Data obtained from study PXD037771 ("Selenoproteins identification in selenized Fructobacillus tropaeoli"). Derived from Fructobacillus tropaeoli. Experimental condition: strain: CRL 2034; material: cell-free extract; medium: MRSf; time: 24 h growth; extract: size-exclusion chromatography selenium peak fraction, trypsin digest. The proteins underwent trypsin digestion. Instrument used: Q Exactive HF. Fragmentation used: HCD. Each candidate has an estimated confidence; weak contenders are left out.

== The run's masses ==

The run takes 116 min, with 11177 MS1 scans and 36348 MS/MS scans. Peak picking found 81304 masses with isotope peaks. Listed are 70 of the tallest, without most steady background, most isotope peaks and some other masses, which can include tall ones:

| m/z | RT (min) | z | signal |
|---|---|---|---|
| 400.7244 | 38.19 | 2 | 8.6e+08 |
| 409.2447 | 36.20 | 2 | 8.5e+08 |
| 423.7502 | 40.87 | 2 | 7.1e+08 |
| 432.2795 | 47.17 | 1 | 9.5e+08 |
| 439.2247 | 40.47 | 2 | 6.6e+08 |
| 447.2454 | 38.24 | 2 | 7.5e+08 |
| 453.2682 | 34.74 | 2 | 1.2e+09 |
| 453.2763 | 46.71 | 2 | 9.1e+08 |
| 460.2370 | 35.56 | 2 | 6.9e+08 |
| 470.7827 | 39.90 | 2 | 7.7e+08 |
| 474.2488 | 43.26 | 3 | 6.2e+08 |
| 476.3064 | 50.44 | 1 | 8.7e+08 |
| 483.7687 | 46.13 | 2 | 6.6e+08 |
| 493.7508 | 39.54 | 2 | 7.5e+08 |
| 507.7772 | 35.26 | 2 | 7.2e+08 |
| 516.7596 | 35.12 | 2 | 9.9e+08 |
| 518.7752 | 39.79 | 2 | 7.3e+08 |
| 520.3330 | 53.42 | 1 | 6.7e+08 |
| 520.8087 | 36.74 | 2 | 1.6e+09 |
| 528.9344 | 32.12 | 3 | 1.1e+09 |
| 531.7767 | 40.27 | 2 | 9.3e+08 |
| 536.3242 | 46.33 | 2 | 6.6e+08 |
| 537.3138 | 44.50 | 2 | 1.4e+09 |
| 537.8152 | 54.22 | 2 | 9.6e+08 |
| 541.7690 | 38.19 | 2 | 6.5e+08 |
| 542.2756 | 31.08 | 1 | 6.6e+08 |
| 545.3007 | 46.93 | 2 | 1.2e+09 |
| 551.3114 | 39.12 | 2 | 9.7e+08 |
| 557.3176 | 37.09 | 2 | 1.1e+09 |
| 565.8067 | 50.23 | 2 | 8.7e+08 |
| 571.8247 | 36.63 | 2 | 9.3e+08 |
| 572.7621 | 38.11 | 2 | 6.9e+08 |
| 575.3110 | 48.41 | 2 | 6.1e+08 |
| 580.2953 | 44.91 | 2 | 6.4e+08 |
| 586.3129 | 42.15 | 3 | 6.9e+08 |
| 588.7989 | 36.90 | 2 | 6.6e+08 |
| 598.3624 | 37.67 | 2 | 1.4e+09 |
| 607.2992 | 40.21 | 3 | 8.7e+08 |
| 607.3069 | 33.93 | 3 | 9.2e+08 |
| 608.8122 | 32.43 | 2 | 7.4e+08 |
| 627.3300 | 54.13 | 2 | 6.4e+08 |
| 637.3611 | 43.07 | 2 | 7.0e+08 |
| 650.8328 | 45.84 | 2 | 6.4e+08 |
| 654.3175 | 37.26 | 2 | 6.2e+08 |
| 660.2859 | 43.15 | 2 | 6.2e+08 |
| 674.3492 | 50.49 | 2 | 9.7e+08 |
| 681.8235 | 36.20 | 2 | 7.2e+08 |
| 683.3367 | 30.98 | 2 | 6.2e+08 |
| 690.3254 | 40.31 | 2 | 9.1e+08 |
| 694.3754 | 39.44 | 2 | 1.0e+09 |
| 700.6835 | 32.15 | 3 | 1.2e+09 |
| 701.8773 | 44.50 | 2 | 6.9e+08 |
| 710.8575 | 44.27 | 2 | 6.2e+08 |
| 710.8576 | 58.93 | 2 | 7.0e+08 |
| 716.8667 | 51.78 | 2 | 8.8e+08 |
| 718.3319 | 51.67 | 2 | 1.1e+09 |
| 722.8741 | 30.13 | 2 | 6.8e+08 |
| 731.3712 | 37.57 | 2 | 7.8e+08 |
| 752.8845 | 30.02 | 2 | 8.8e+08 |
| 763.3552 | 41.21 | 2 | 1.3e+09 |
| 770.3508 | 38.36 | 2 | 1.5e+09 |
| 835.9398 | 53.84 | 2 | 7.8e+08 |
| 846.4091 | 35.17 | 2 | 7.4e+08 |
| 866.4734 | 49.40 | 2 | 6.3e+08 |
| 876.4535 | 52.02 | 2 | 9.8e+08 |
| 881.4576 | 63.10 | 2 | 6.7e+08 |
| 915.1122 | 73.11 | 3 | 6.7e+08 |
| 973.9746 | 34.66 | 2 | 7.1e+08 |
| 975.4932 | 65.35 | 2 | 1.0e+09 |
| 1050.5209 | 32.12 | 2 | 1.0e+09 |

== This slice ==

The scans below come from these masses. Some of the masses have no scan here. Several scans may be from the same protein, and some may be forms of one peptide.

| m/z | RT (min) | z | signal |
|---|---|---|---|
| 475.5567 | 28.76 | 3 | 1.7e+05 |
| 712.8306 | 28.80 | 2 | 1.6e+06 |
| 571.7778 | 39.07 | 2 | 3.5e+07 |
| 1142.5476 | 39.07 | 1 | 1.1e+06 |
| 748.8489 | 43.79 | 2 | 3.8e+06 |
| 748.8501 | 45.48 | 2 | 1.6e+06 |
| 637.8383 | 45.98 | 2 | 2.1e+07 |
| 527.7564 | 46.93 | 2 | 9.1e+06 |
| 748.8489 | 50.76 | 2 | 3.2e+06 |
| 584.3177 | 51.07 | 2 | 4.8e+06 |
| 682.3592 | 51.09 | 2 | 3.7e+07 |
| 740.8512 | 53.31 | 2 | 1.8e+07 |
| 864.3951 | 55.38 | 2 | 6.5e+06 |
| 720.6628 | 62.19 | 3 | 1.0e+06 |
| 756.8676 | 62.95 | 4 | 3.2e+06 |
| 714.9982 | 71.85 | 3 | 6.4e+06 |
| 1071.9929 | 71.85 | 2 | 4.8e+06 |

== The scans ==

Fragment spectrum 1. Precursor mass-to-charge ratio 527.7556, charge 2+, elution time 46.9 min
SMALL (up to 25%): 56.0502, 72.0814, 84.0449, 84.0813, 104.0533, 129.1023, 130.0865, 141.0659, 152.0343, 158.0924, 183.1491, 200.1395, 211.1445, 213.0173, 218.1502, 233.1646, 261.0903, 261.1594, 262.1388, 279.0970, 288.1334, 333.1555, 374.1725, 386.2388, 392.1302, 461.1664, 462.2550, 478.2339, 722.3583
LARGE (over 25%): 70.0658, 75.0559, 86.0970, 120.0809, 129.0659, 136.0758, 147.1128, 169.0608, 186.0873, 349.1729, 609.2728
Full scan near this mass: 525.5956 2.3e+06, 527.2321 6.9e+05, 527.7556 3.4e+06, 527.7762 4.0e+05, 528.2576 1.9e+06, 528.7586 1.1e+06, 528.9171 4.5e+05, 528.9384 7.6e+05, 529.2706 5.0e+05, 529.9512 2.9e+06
Best hit: GQFIMEMAK, 99%
Source protein: tRNA (guanine-N(7)-)-methyltransferase (trmB, A0A3F3H1V1)
Assigned peaks: y(1) at 147.1128, y(2) at 218.1502, y(4) at 478.2339, y(5) at 609.2728, y(6) at 722.3583, b(2) at 186.0873, b(3) at 333.1555, y(1)-H2O at 129.1023, y(1)-NH3 at 130.0865, y(2)-H2O at 200.1395, b(2)-NH3 at 169.0608, a(2) at 158.0924, FI-CO internal at 233.1646, ME internal at 261.0903, FI internal at 261.1594, IME internal at 374.1725, MEM internal at 392.1302, Imm-E-H2O at 84.0449, Imm-K-NH3 at 84.0813, Imm-L/I at 86.0970, Imm-M at 104.0533, Imm-F at 120.0809

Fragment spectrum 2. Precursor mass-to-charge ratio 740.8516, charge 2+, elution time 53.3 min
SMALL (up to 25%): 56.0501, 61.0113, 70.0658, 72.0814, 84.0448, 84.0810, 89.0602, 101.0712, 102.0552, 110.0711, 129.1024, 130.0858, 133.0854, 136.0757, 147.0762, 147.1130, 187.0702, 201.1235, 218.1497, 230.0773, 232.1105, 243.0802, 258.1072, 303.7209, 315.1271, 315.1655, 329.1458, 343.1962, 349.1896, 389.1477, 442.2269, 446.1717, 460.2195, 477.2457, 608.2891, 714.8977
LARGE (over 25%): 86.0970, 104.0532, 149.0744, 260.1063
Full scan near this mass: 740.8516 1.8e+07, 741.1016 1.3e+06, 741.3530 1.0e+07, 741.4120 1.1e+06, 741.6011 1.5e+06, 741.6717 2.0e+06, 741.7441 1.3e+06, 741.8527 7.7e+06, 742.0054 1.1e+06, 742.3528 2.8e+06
Best hit: MQEGINSLMQMAK, 99%
Source protein: Acetyl-coenzyme A carboxylase carboxyl transferase subunit beta (accD, A0A3F3HG16)
Assigned peaks: y(1) at 147.1130, y(2) at 218.1497, y(3) at 349.1896, y(4) at 477.2457, y(5) at 608.2891, b(2) at 260.1063, b(3) at 389.1477, b(4) at 446.1717, y(1)-H2O at 129.1024, y(1)-NH3 at 130.0858, y(2)-NH3 at 201.1235, y(4)-NH3 at 460.2195, b(2)-NH3 at 243.0802, a(2) at 232.1105, EG internal at 187.0702, QE internal at 258.1072, QEG internal at 315.1271, INS internal at 315.1655, Imm-E-H2O at 84.0448, Imm-K-NH3 at 84.0810, Imm-L/I at 86.0970, Imm-Q at 101.0712, Imm-E at 102.0552, Imm-M at 104.0532

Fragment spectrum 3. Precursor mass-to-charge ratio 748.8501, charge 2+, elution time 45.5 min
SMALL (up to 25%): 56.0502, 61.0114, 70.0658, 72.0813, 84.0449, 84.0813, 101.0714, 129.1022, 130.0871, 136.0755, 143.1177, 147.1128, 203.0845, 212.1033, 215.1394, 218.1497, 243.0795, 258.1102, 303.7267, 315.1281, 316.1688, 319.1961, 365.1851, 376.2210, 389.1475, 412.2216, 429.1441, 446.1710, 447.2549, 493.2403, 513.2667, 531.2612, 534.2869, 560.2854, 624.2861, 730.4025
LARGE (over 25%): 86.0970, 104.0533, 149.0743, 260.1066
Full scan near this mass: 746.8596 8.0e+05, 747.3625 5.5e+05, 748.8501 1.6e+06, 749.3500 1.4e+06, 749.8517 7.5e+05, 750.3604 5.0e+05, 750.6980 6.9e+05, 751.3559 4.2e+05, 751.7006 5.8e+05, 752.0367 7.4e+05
Relative to scan 2, the neutral mass is about 16.00 Da heavier. The peaks in common include scan 2's b(2), b(3), b(4), y(1) and y(2). Moved by the same mass: scan 2's y(3) to 365.1851, y(4) to 493.2403, y(5) to 624.2861.
Best hit: MQEGINSLMQM(ox)AK, 98%
Source protein: Acetyl-coenzyme A carboxylase carboxyl transferase subunit beta (accD, A0A3F3HG16)
Assigned peaks: y(1) at 147.1128, y(2) at 218.1497, y(3) at 365.1851, y(4) at 493.2403, y(5) at 624.2861, b(2) at 260.1066, b(3) at 389.1475, b(4) at 446.1710, y(1)-H2O at 129.1022, y(1)-NH3 at 130.0871, y(5)-CH4SO at 560.2854, b(2)-NH3 at 243.0795, b(4)-NH3 at 429.1441, QE internal at 258.1102, QEG internal at 315.1281, Imm-E-H2O at 84.0449, Imm-K-NH3 at 84.0813, Imm-L/I at 86.0970, Imm-Q at 101.0714, Imm-M at 104.0533

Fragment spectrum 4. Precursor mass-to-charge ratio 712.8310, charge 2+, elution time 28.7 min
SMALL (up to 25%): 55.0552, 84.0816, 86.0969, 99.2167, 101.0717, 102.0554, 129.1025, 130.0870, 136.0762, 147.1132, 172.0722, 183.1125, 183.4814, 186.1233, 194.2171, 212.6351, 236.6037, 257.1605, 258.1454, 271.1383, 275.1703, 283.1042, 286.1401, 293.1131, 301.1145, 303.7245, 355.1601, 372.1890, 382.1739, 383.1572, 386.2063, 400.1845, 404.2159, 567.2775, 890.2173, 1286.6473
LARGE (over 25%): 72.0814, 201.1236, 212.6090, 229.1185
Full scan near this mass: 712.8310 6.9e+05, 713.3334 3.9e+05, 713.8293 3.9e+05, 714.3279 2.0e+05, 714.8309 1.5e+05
Best hit: VEGNVETEYEQK, 99%
Source protein: tRNA (guanine-N(7)-)-methyltransferase (trmB, A0A3F3H1V1)
Assigned peaks: y(1) at 147.1132, y(2) at 275.1703, y(3) at 404.2159, y(4) at 567.2775, b(2) at 229.1185, b(3) at 286.1401, b(4) at 400.1845, y(1)-H2O at 129.1025, y(1)-NH3 at 130.0870, y(2)-H2O at 257.1605, y(3)-H2O at 386.2063, b(4)-H2O at 382.1739, b(4)-NH3 at 383.1572, a(2) at 201.1236, a(3) at 258.1454, a(4) at 372.1890, GN internal at 172.0722, GNV internal at 271.1383, EGN-H2O internal at 283.1042, EY internal at 293.1131, EGN internal at 301.1145, Imm-V at 72.0814, Imm-K-NH3 at 84.0816, Imm-Q at 101.0717, Imm-E at 102.0554, Imm-Y at 136.0762

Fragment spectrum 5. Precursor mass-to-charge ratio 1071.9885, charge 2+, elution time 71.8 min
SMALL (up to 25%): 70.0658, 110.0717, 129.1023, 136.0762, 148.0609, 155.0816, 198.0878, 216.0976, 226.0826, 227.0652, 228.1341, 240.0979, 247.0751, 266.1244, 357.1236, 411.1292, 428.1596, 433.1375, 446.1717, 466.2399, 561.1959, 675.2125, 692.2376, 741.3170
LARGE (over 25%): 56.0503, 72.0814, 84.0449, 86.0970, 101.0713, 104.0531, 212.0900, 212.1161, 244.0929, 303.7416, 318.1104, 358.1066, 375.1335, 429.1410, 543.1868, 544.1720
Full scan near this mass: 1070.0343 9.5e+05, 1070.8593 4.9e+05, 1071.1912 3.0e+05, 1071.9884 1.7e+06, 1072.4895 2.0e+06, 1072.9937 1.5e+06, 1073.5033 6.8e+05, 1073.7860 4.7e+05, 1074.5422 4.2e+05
Best hit: QDMADMIANIVSLHQQEAE, 90%
Source protein: Acetyl-coenzyme A carboxylase carboxyl transferase subunit beta (accD, A0A3F3HG16)
Assigned peaks: y(1) at 148.0609, y(6) at 741.3170, b(2) at 244.0929, b(3) at 375.1335, b(4) at 446.1717, b(5) at 561.1959, b(6) at 692.2376, b(2)-H2O at 226.0826, b(2)-NH3 at 227.0652, b(3)-H2O at 357.1236, b(3)-NH3 at 358.1066, b(4)-H2O at 428.1596, b(4)-NH3 at 429.1410, b(5)-H2O at 543.1868, b(5)-NH3 at 544.1720, b(6)-NH3 at 675.2125, a(1) at 101.0713, a(2) at 216.0976, NI internal at 228.1341, DM internal at 247.0751, HQ internal at 266.1244, DMA internal at 318.1104, DMAD internal at 433.1375, SLHQ internal at 466.2399, Imm-V at 72.0814, Imm-E-H2O at 84.0449, Imm-L/I at 86.0970, Imm-M at 104.0531, Imm-H at 110.0717

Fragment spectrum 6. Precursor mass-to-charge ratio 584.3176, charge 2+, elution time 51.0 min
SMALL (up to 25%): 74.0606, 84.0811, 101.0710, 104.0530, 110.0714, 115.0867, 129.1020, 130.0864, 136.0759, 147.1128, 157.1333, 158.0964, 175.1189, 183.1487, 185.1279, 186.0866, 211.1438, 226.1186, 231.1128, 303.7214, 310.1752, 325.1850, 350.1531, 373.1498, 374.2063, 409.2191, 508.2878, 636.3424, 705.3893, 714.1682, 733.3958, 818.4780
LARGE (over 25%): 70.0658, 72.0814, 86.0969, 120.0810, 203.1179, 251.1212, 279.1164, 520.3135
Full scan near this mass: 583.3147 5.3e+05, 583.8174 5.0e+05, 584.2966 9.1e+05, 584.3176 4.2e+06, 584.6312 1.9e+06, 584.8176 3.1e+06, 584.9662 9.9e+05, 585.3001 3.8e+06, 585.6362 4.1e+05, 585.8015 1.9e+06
Best hit: FMALGQPIYK, 99%
Source protein: tRNA (guanine-N(7)-)-methyltransferase (trmB, A0A3F3H1V1)
Assigned peaks: y(1) at 147.1128, y(2) at 310.1752, y(4) at 520.3135, y(6) at 705.3893, y(7) at 818.4780, b(2) at 279.1164, b(3) at 350.1531, y(1)-H2O at 129.1020, y(1)-NH3 at 130.0864, a(2) at 251.1212, AL-CO internal at 157.1333, PI-CO internal at 183.1487, AL internal at 185.1279, GQ internal at 186.0866, PI internal at 211.1438, QP internal at 226.1186, PIY internal at 374.2063, Imm-P at 70.0658, Imm-K-NH3 at 84.0811, Imm-L/I at 86.0969, Imm-Q at 101.0710, Imm-M at 104.0530, Imm-F at 120.0810, Imm-Y at 136.0759
Probable second peptide in the scan: EFNVEATVGAPQVAYR [z=3] - y(1) at 175.1189, y(3) at 409.2191, y(4) at 508.2878, y(5) at 636.3424, y(6) at 733.3958

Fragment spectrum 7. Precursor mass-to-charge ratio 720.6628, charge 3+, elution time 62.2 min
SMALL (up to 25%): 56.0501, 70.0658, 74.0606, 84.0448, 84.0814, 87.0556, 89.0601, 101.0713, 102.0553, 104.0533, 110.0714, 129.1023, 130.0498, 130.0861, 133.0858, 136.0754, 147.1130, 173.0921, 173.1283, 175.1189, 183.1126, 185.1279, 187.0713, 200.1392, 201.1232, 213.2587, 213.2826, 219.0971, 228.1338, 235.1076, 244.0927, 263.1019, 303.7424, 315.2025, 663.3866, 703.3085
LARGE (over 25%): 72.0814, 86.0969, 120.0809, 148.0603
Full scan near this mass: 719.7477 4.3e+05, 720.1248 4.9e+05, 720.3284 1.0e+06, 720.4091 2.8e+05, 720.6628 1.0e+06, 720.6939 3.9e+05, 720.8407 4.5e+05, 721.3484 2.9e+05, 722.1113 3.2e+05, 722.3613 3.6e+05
Best hit: no confident match

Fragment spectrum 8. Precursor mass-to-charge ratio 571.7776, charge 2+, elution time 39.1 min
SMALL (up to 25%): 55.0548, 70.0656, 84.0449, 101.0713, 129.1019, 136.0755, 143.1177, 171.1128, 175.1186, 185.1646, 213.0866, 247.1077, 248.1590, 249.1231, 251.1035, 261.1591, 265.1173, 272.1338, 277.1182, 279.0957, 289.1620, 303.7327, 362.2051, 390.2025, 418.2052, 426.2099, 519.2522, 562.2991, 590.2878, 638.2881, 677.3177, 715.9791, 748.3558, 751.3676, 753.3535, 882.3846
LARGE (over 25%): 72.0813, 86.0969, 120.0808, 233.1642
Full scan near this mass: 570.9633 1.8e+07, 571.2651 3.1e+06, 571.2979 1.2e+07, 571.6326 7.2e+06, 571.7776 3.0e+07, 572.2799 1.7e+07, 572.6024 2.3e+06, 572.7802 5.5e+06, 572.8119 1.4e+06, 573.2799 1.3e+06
Best hit: LFEYATENR, 99%
Source protein: Acetyl-coenzyme A carboxylase carboxyl transferase subunit beta (accD, A0A3F3HG16)
Assigned peaks: y(1) at 175.1186, y(2) at 289.1620, y(3) at 418.2052, y(4) at 519.2522, y(5) at 590.2878, y(6) at 753.3535, b(2) at 261.1591, b(3) at 390.2025, y(2)-NH3 at 272.1338, a(2) at 233.1642, a(3) at 362.2051, FE-CO internal at 249.1231, FE internal at 277.1182, Imm-E-H2O at 84.0449, Imm-L/I at 86.0969, Imm-F at 120.0808, Imm-Y at 136.0755
Probable second peptide in the scan: RPGDPDILVADSTQAR [z=3] - b(4) at 426.2099, b(6) at 638.2881, y(6) at 677.3177, y(7) at 748.3558

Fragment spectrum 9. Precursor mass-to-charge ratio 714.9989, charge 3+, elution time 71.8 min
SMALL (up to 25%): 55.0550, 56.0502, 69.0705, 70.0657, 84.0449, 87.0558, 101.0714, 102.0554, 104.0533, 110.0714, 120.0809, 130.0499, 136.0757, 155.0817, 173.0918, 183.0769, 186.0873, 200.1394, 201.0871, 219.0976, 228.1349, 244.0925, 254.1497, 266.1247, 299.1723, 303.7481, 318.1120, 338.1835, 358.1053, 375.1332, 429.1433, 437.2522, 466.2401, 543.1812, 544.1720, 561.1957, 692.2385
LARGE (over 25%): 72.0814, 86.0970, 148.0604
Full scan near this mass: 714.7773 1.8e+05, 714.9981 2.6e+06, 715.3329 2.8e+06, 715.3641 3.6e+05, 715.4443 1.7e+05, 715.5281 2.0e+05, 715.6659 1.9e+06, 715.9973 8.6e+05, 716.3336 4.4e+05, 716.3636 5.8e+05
The same neutral mass as scan 5, in a different charge state and at about the same time. The peaks in common include scan 5's b(2), b(3), b(5), b(6) and y(1).
Best hit: QDMADMIANIVSLHQQEAE, 90%
Source protein: Acetyl-coenzyme A carboxylase carboxyl transferase subunit beta (accD, A0A3F3HG16)
Assigned peaks: y(1) at 148.0604, y(2) at 219.0976, b(2) at 244.0925, b(3) at 375.1332, b(5) at 561.1957, b(6) at 692.2385, y(1)-H2O at 130.0499, y(2)-H2O at 201.0871, b(3)-NH3 at 358.1053, b(4)-NH3 at 429.1433, b(5)-H2O at 543.1812, b(5)-NH3 at 544.1720, a(1) at 101.0714, AN internal at 186.0873, NI-CO internal at 200.1394, NI internal at 228.1349, HQ internal at 266.1247, IAN internal at 299.1723, DMA internal at 318.1120, SLH internal at 338.1835, VSLH internal at 437.2522, SLHQ internal at 466.2401, Imm-V at 72.0814, Imm-E-H2O at 84.0449, Imm-L/I at 86.0970, Imm-N at 87.0558, Imm-E at 102.0554, Imm-M at 104.0533, Imm-H at 110.0714

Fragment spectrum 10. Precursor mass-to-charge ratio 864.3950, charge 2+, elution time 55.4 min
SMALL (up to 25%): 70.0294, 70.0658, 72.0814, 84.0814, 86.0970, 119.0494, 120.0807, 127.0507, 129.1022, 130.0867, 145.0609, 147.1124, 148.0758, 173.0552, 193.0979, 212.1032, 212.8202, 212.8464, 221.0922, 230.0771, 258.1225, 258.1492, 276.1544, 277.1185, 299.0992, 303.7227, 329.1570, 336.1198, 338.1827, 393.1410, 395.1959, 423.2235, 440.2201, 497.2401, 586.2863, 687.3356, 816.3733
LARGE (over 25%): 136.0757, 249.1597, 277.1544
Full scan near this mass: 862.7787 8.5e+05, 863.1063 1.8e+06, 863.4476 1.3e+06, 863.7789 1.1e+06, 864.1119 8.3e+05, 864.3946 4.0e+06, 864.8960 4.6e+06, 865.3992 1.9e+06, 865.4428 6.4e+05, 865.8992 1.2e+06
Best hit: YLYGN(deam)GSGVETYFEK, 90%
Source protein: tRNA (guanine-N(7)-)-methyltransferase (trmB, A0A3F3H1V1)
Assigned peaks: y(1) at 147.1124, y(2) at 276.1544, y(3) at 423.2235, y(4) at 586.2863, y(5) at 687.3356, y(6) at 816.3733, b(2) at 277.1544, b(3) at 440.2201, b(4) at 497.2401, y(1)-H2O at 129.1022, y(1)-NH3 at 130.0867, y(2)-H2O at 258.1492, a(2) at 249.1597, GS-H2O internal at 127.0507, GS internal at 145.0609, GN(deam) internal at 173.0552, YG-CO internal at 193.0979, YG internal at 221.0922, GN(deam)G internal at 230.0771, FE internal at 277.1185, YGN(deam) internal at 336.1198, YGN(deam)G internal at 393.1410, Imm-V at 72.0814, Imm-K-NH3 at 84.0814, Imm-L/I at 86.0970, Imm-F at 120.0807, Imm-Y at 136.0757

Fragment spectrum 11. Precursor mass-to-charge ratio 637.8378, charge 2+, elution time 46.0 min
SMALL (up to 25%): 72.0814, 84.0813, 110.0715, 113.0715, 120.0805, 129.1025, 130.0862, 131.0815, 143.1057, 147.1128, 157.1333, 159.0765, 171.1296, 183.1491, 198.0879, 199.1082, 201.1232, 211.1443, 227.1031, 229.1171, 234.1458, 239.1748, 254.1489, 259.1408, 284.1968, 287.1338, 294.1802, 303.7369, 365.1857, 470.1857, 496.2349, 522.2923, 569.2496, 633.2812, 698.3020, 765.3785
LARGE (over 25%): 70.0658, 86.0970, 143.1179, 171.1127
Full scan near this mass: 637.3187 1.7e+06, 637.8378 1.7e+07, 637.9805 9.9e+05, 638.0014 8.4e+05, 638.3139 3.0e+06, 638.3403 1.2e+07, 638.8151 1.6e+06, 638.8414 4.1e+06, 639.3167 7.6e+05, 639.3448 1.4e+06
Best hit: AVLPEGGEVEFK, 99%
Source protein: tRNA (guanine-N(7)-)-methyltransferase (trmB, A0A3F3H1V1)
Assigned peaks: y(1) at 147.1128, y(2) at 294.1802, y(4) at 522.2923, y(7) at 765.3785, y(9)(2+) at 496.2349, b(2) at 171.1127, b(3) at 284.1968, y(1)-H2O at 129.1025, y(1)-NH3 at 130.0862, a(2) at 143.1179, LP-CO internal at 183.1491, PE-CO internal at 199.1082, EV-CO internal at 201.1232, LP internal at 211.1443, PE internal at 227.1031, EV internal at 229.1171, PEGGE internal at 470.1857, Imm-P at 70.0658, Imm-V at 72.0814, Imm-K-NH3 at 84.0813, Imm-L/I at 86.0970, Imm-F at 120.0805

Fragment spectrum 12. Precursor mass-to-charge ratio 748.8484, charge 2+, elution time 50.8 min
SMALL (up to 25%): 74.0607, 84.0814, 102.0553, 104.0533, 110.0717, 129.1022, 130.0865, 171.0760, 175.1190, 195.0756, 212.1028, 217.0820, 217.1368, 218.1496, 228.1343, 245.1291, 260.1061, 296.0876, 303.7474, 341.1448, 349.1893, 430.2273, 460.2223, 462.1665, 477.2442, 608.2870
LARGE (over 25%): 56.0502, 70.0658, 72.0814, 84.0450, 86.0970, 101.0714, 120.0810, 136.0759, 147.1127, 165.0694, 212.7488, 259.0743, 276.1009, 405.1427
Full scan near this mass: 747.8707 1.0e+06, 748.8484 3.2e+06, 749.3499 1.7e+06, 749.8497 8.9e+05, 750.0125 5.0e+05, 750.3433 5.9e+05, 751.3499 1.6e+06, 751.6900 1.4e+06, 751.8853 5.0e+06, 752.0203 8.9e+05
Relative to scan 2, this peptide measures about 15.99 Da heavier. The peaks in common include scan 2's y(1), y(2), y(3), y(4) and y(5). Shifted by that mass: that scan's b(2) to 276.1009, b(3) to 405.1427, b(4) to 462.1665.
Best hit: M(ox)QEGINSLMQMAK, 99%
Source protein: Acetyl-coenzyme A carboxylase carboxyl transferase subunit beta (accD, A0A3F3HG16)
Assigned peaks: y(1) at 147.1127, y(2) at 218.1496, y(3) at 349.1893, y(4) at 477.2442, y(5) at 608.2870, b(2) at 276.1009, b(3) at 405.1427, b(4) at 462.1665, y(1)-H2O at 129.1022, y(1)-NH3 at 130.0865, y(4)-NH3 at 460.2223, b(2)-CH4SO at 212.1028, b(2)-NH3 at 259.0743, b(3)-CH4SO at 341.1448, Imm-E-H2O at 84.0450, Imm-K-NH3 at 84.0814, Imm-L/I at 86.0970, Imm-Q at 101.0714, Imm-E at 102.0553, Imm-M at 104.0533

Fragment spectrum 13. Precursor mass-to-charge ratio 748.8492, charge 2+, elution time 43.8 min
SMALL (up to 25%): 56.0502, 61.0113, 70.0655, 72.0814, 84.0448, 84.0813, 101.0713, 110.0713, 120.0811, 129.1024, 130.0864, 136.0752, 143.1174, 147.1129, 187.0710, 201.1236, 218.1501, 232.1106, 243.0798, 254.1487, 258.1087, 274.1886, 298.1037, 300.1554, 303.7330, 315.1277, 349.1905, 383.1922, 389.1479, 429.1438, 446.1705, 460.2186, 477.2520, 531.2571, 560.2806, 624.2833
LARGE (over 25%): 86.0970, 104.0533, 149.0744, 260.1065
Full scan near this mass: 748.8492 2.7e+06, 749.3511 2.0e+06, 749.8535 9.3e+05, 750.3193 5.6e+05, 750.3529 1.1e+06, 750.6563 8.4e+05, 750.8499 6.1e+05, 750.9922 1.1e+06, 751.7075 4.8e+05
The same precursor as scan 12, but 7 min earlier. A modification may sit on another residue here, which would move the fragments between the two sites. Shared peaks include scan 12's y(1), y(2), y(3) and y(4).
Best hit: MQEGINSLM(ox)QMAK, 99%
Source protein: Acetyl-coenzyme A carboxylase carboxyl transferase subunit beta (accD, A0A3F3HG16)
Assigned peaks: y(1) at 147.1129, y(2) at 218.1501, y(3) at 349.1905, y(4) at 477.2520, y(5) at 624.2833, b(2) at 260.1065, b(3) at 389.1479, b(4) at 446.1705, y(1)-H2O at 129.1024, y(1)-NH3 at 130.0864, y(2)-NH3 at 201.1236, y(4)-NH3 at 460.2186, b(2)-NH3 at 243.0798, b(4)-NH3 at 429.1438, a(2) at 232.1106, EG internal at 187.0710, QE internal at 258.1087, EGI internal at 300.1554, QEG internal at 315.1277, Imm-E-H2O at 84.0448, Imm-K-NH3 at 84.0813, Imm-L/I at 86.0970, Imm-Q at 101.0713, Imm-M at 104.0533

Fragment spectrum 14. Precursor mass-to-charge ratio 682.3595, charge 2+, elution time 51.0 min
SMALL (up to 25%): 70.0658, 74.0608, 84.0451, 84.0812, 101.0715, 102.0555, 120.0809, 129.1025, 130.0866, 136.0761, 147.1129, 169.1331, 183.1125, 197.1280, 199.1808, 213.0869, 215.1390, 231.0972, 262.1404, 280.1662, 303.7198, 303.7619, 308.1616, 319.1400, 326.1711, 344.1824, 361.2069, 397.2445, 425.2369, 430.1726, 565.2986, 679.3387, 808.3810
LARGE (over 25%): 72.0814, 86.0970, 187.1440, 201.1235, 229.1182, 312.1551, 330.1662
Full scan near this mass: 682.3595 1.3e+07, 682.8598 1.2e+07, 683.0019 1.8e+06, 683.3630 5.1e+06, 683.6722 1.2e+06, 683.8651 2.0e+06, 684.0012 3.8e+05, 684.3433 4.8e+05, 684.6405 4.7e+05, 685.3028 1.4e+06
Best hit: VETLLENGFVDK, 99%
Source protein: Acetyl-coenzyme A carboxylase carboxyl transferase subunit beta (accD, A0A3F3HG16)
Assigned peaks: y(1) at 147.1129, y(2) at 262.1404, y(3) at 361.2069, y(5) at 565.2986, y(6) at 679.3387, y(7) at 808.3810, b(2) at 229.1182, b(3) at 330.1662, y(1)-H2O at 129.1025, y(1)-NH3 at 130.0866, y(3)-NH3 at 344.1824, b(3)-H2O at 312.1551, b(4)-H2O at 425.2369, a(2) at 201.1235, TL-CO internal at 187.1440, TL-H2O internal at 197.1280, ET-H2O internal at 213.0869, TL internal at 215.1390, ET internal at 231.0972, NGF internal at 319.1400, Imm-V at 72.0814, Imm-T at 74.0608, Imm-E-H2O at 84.0451, Imm-K-NH3 at 84.0812, Imm-L/I at 86.0970, Imm-E at 102.0555, Imm-F at 120.0809

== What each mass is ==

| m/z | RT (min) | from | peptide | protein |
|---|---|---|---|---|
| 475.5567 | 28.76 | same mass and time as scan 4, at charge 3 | VEGNVETEYEQK | trmB |
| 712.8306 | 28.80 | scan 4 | VEGNVETEYEQK | trmB |
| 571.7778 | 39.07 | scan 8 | LFEYATENR | accD |
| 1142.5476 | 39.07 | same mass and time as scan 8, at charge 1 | LFEYATENR | accD |
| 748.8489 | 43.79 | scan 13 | MQEGINSLM(ox)QMAK | accD |
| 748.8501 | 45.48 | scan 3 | MQEGINSLMQM(ox)AK | accD |
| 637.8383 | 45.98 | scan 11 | AVLPEGGEVEFK | trmB |
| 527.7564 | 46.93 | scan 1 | GQFIMEMAK | trmB |
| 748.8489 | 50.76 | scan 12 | M(ox)QEGINSLMQMAK | accD |
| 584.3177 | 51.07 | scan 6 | FMALGQPIYK | trmB |
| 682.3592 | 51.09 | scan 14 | VETLLENGFVDK | accD |
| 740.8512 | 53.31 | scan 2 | MQEGINSLMQMAK | accD |
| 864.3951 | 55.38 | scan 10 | YLYGN(deam)GSGVETYFEK | trmB |
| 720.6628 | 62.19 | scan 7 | not assigned | - |
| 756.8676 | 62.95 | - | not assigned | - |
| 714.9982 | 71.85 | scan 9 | QDMADMIANIVSLHQQEAE | accD |
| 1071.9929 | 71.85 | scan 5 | QDMADMIANIVSLHQQEAE | accD |

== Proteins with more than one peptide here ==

- Scans 1, 4, 6, 10 and 11: 5 peptides of tRNA (guanine-N(7)-)-methyltransferase (trmB, A0A3F3H1V1). These scans cover residues 52-60, 96-110, 145-156 and 193-214 of its 219 residues.
- Scans 2, 3, 5, 8, 9, 12, 13 and 14: 4 peptides of Acetyl-coenzyme A carboxylase carboxyl transferase subunit beta (accD, A0A3F3HG16). These scans cover residues 143-151, 165-177, 246-257 and 262-280 of its 280 residues.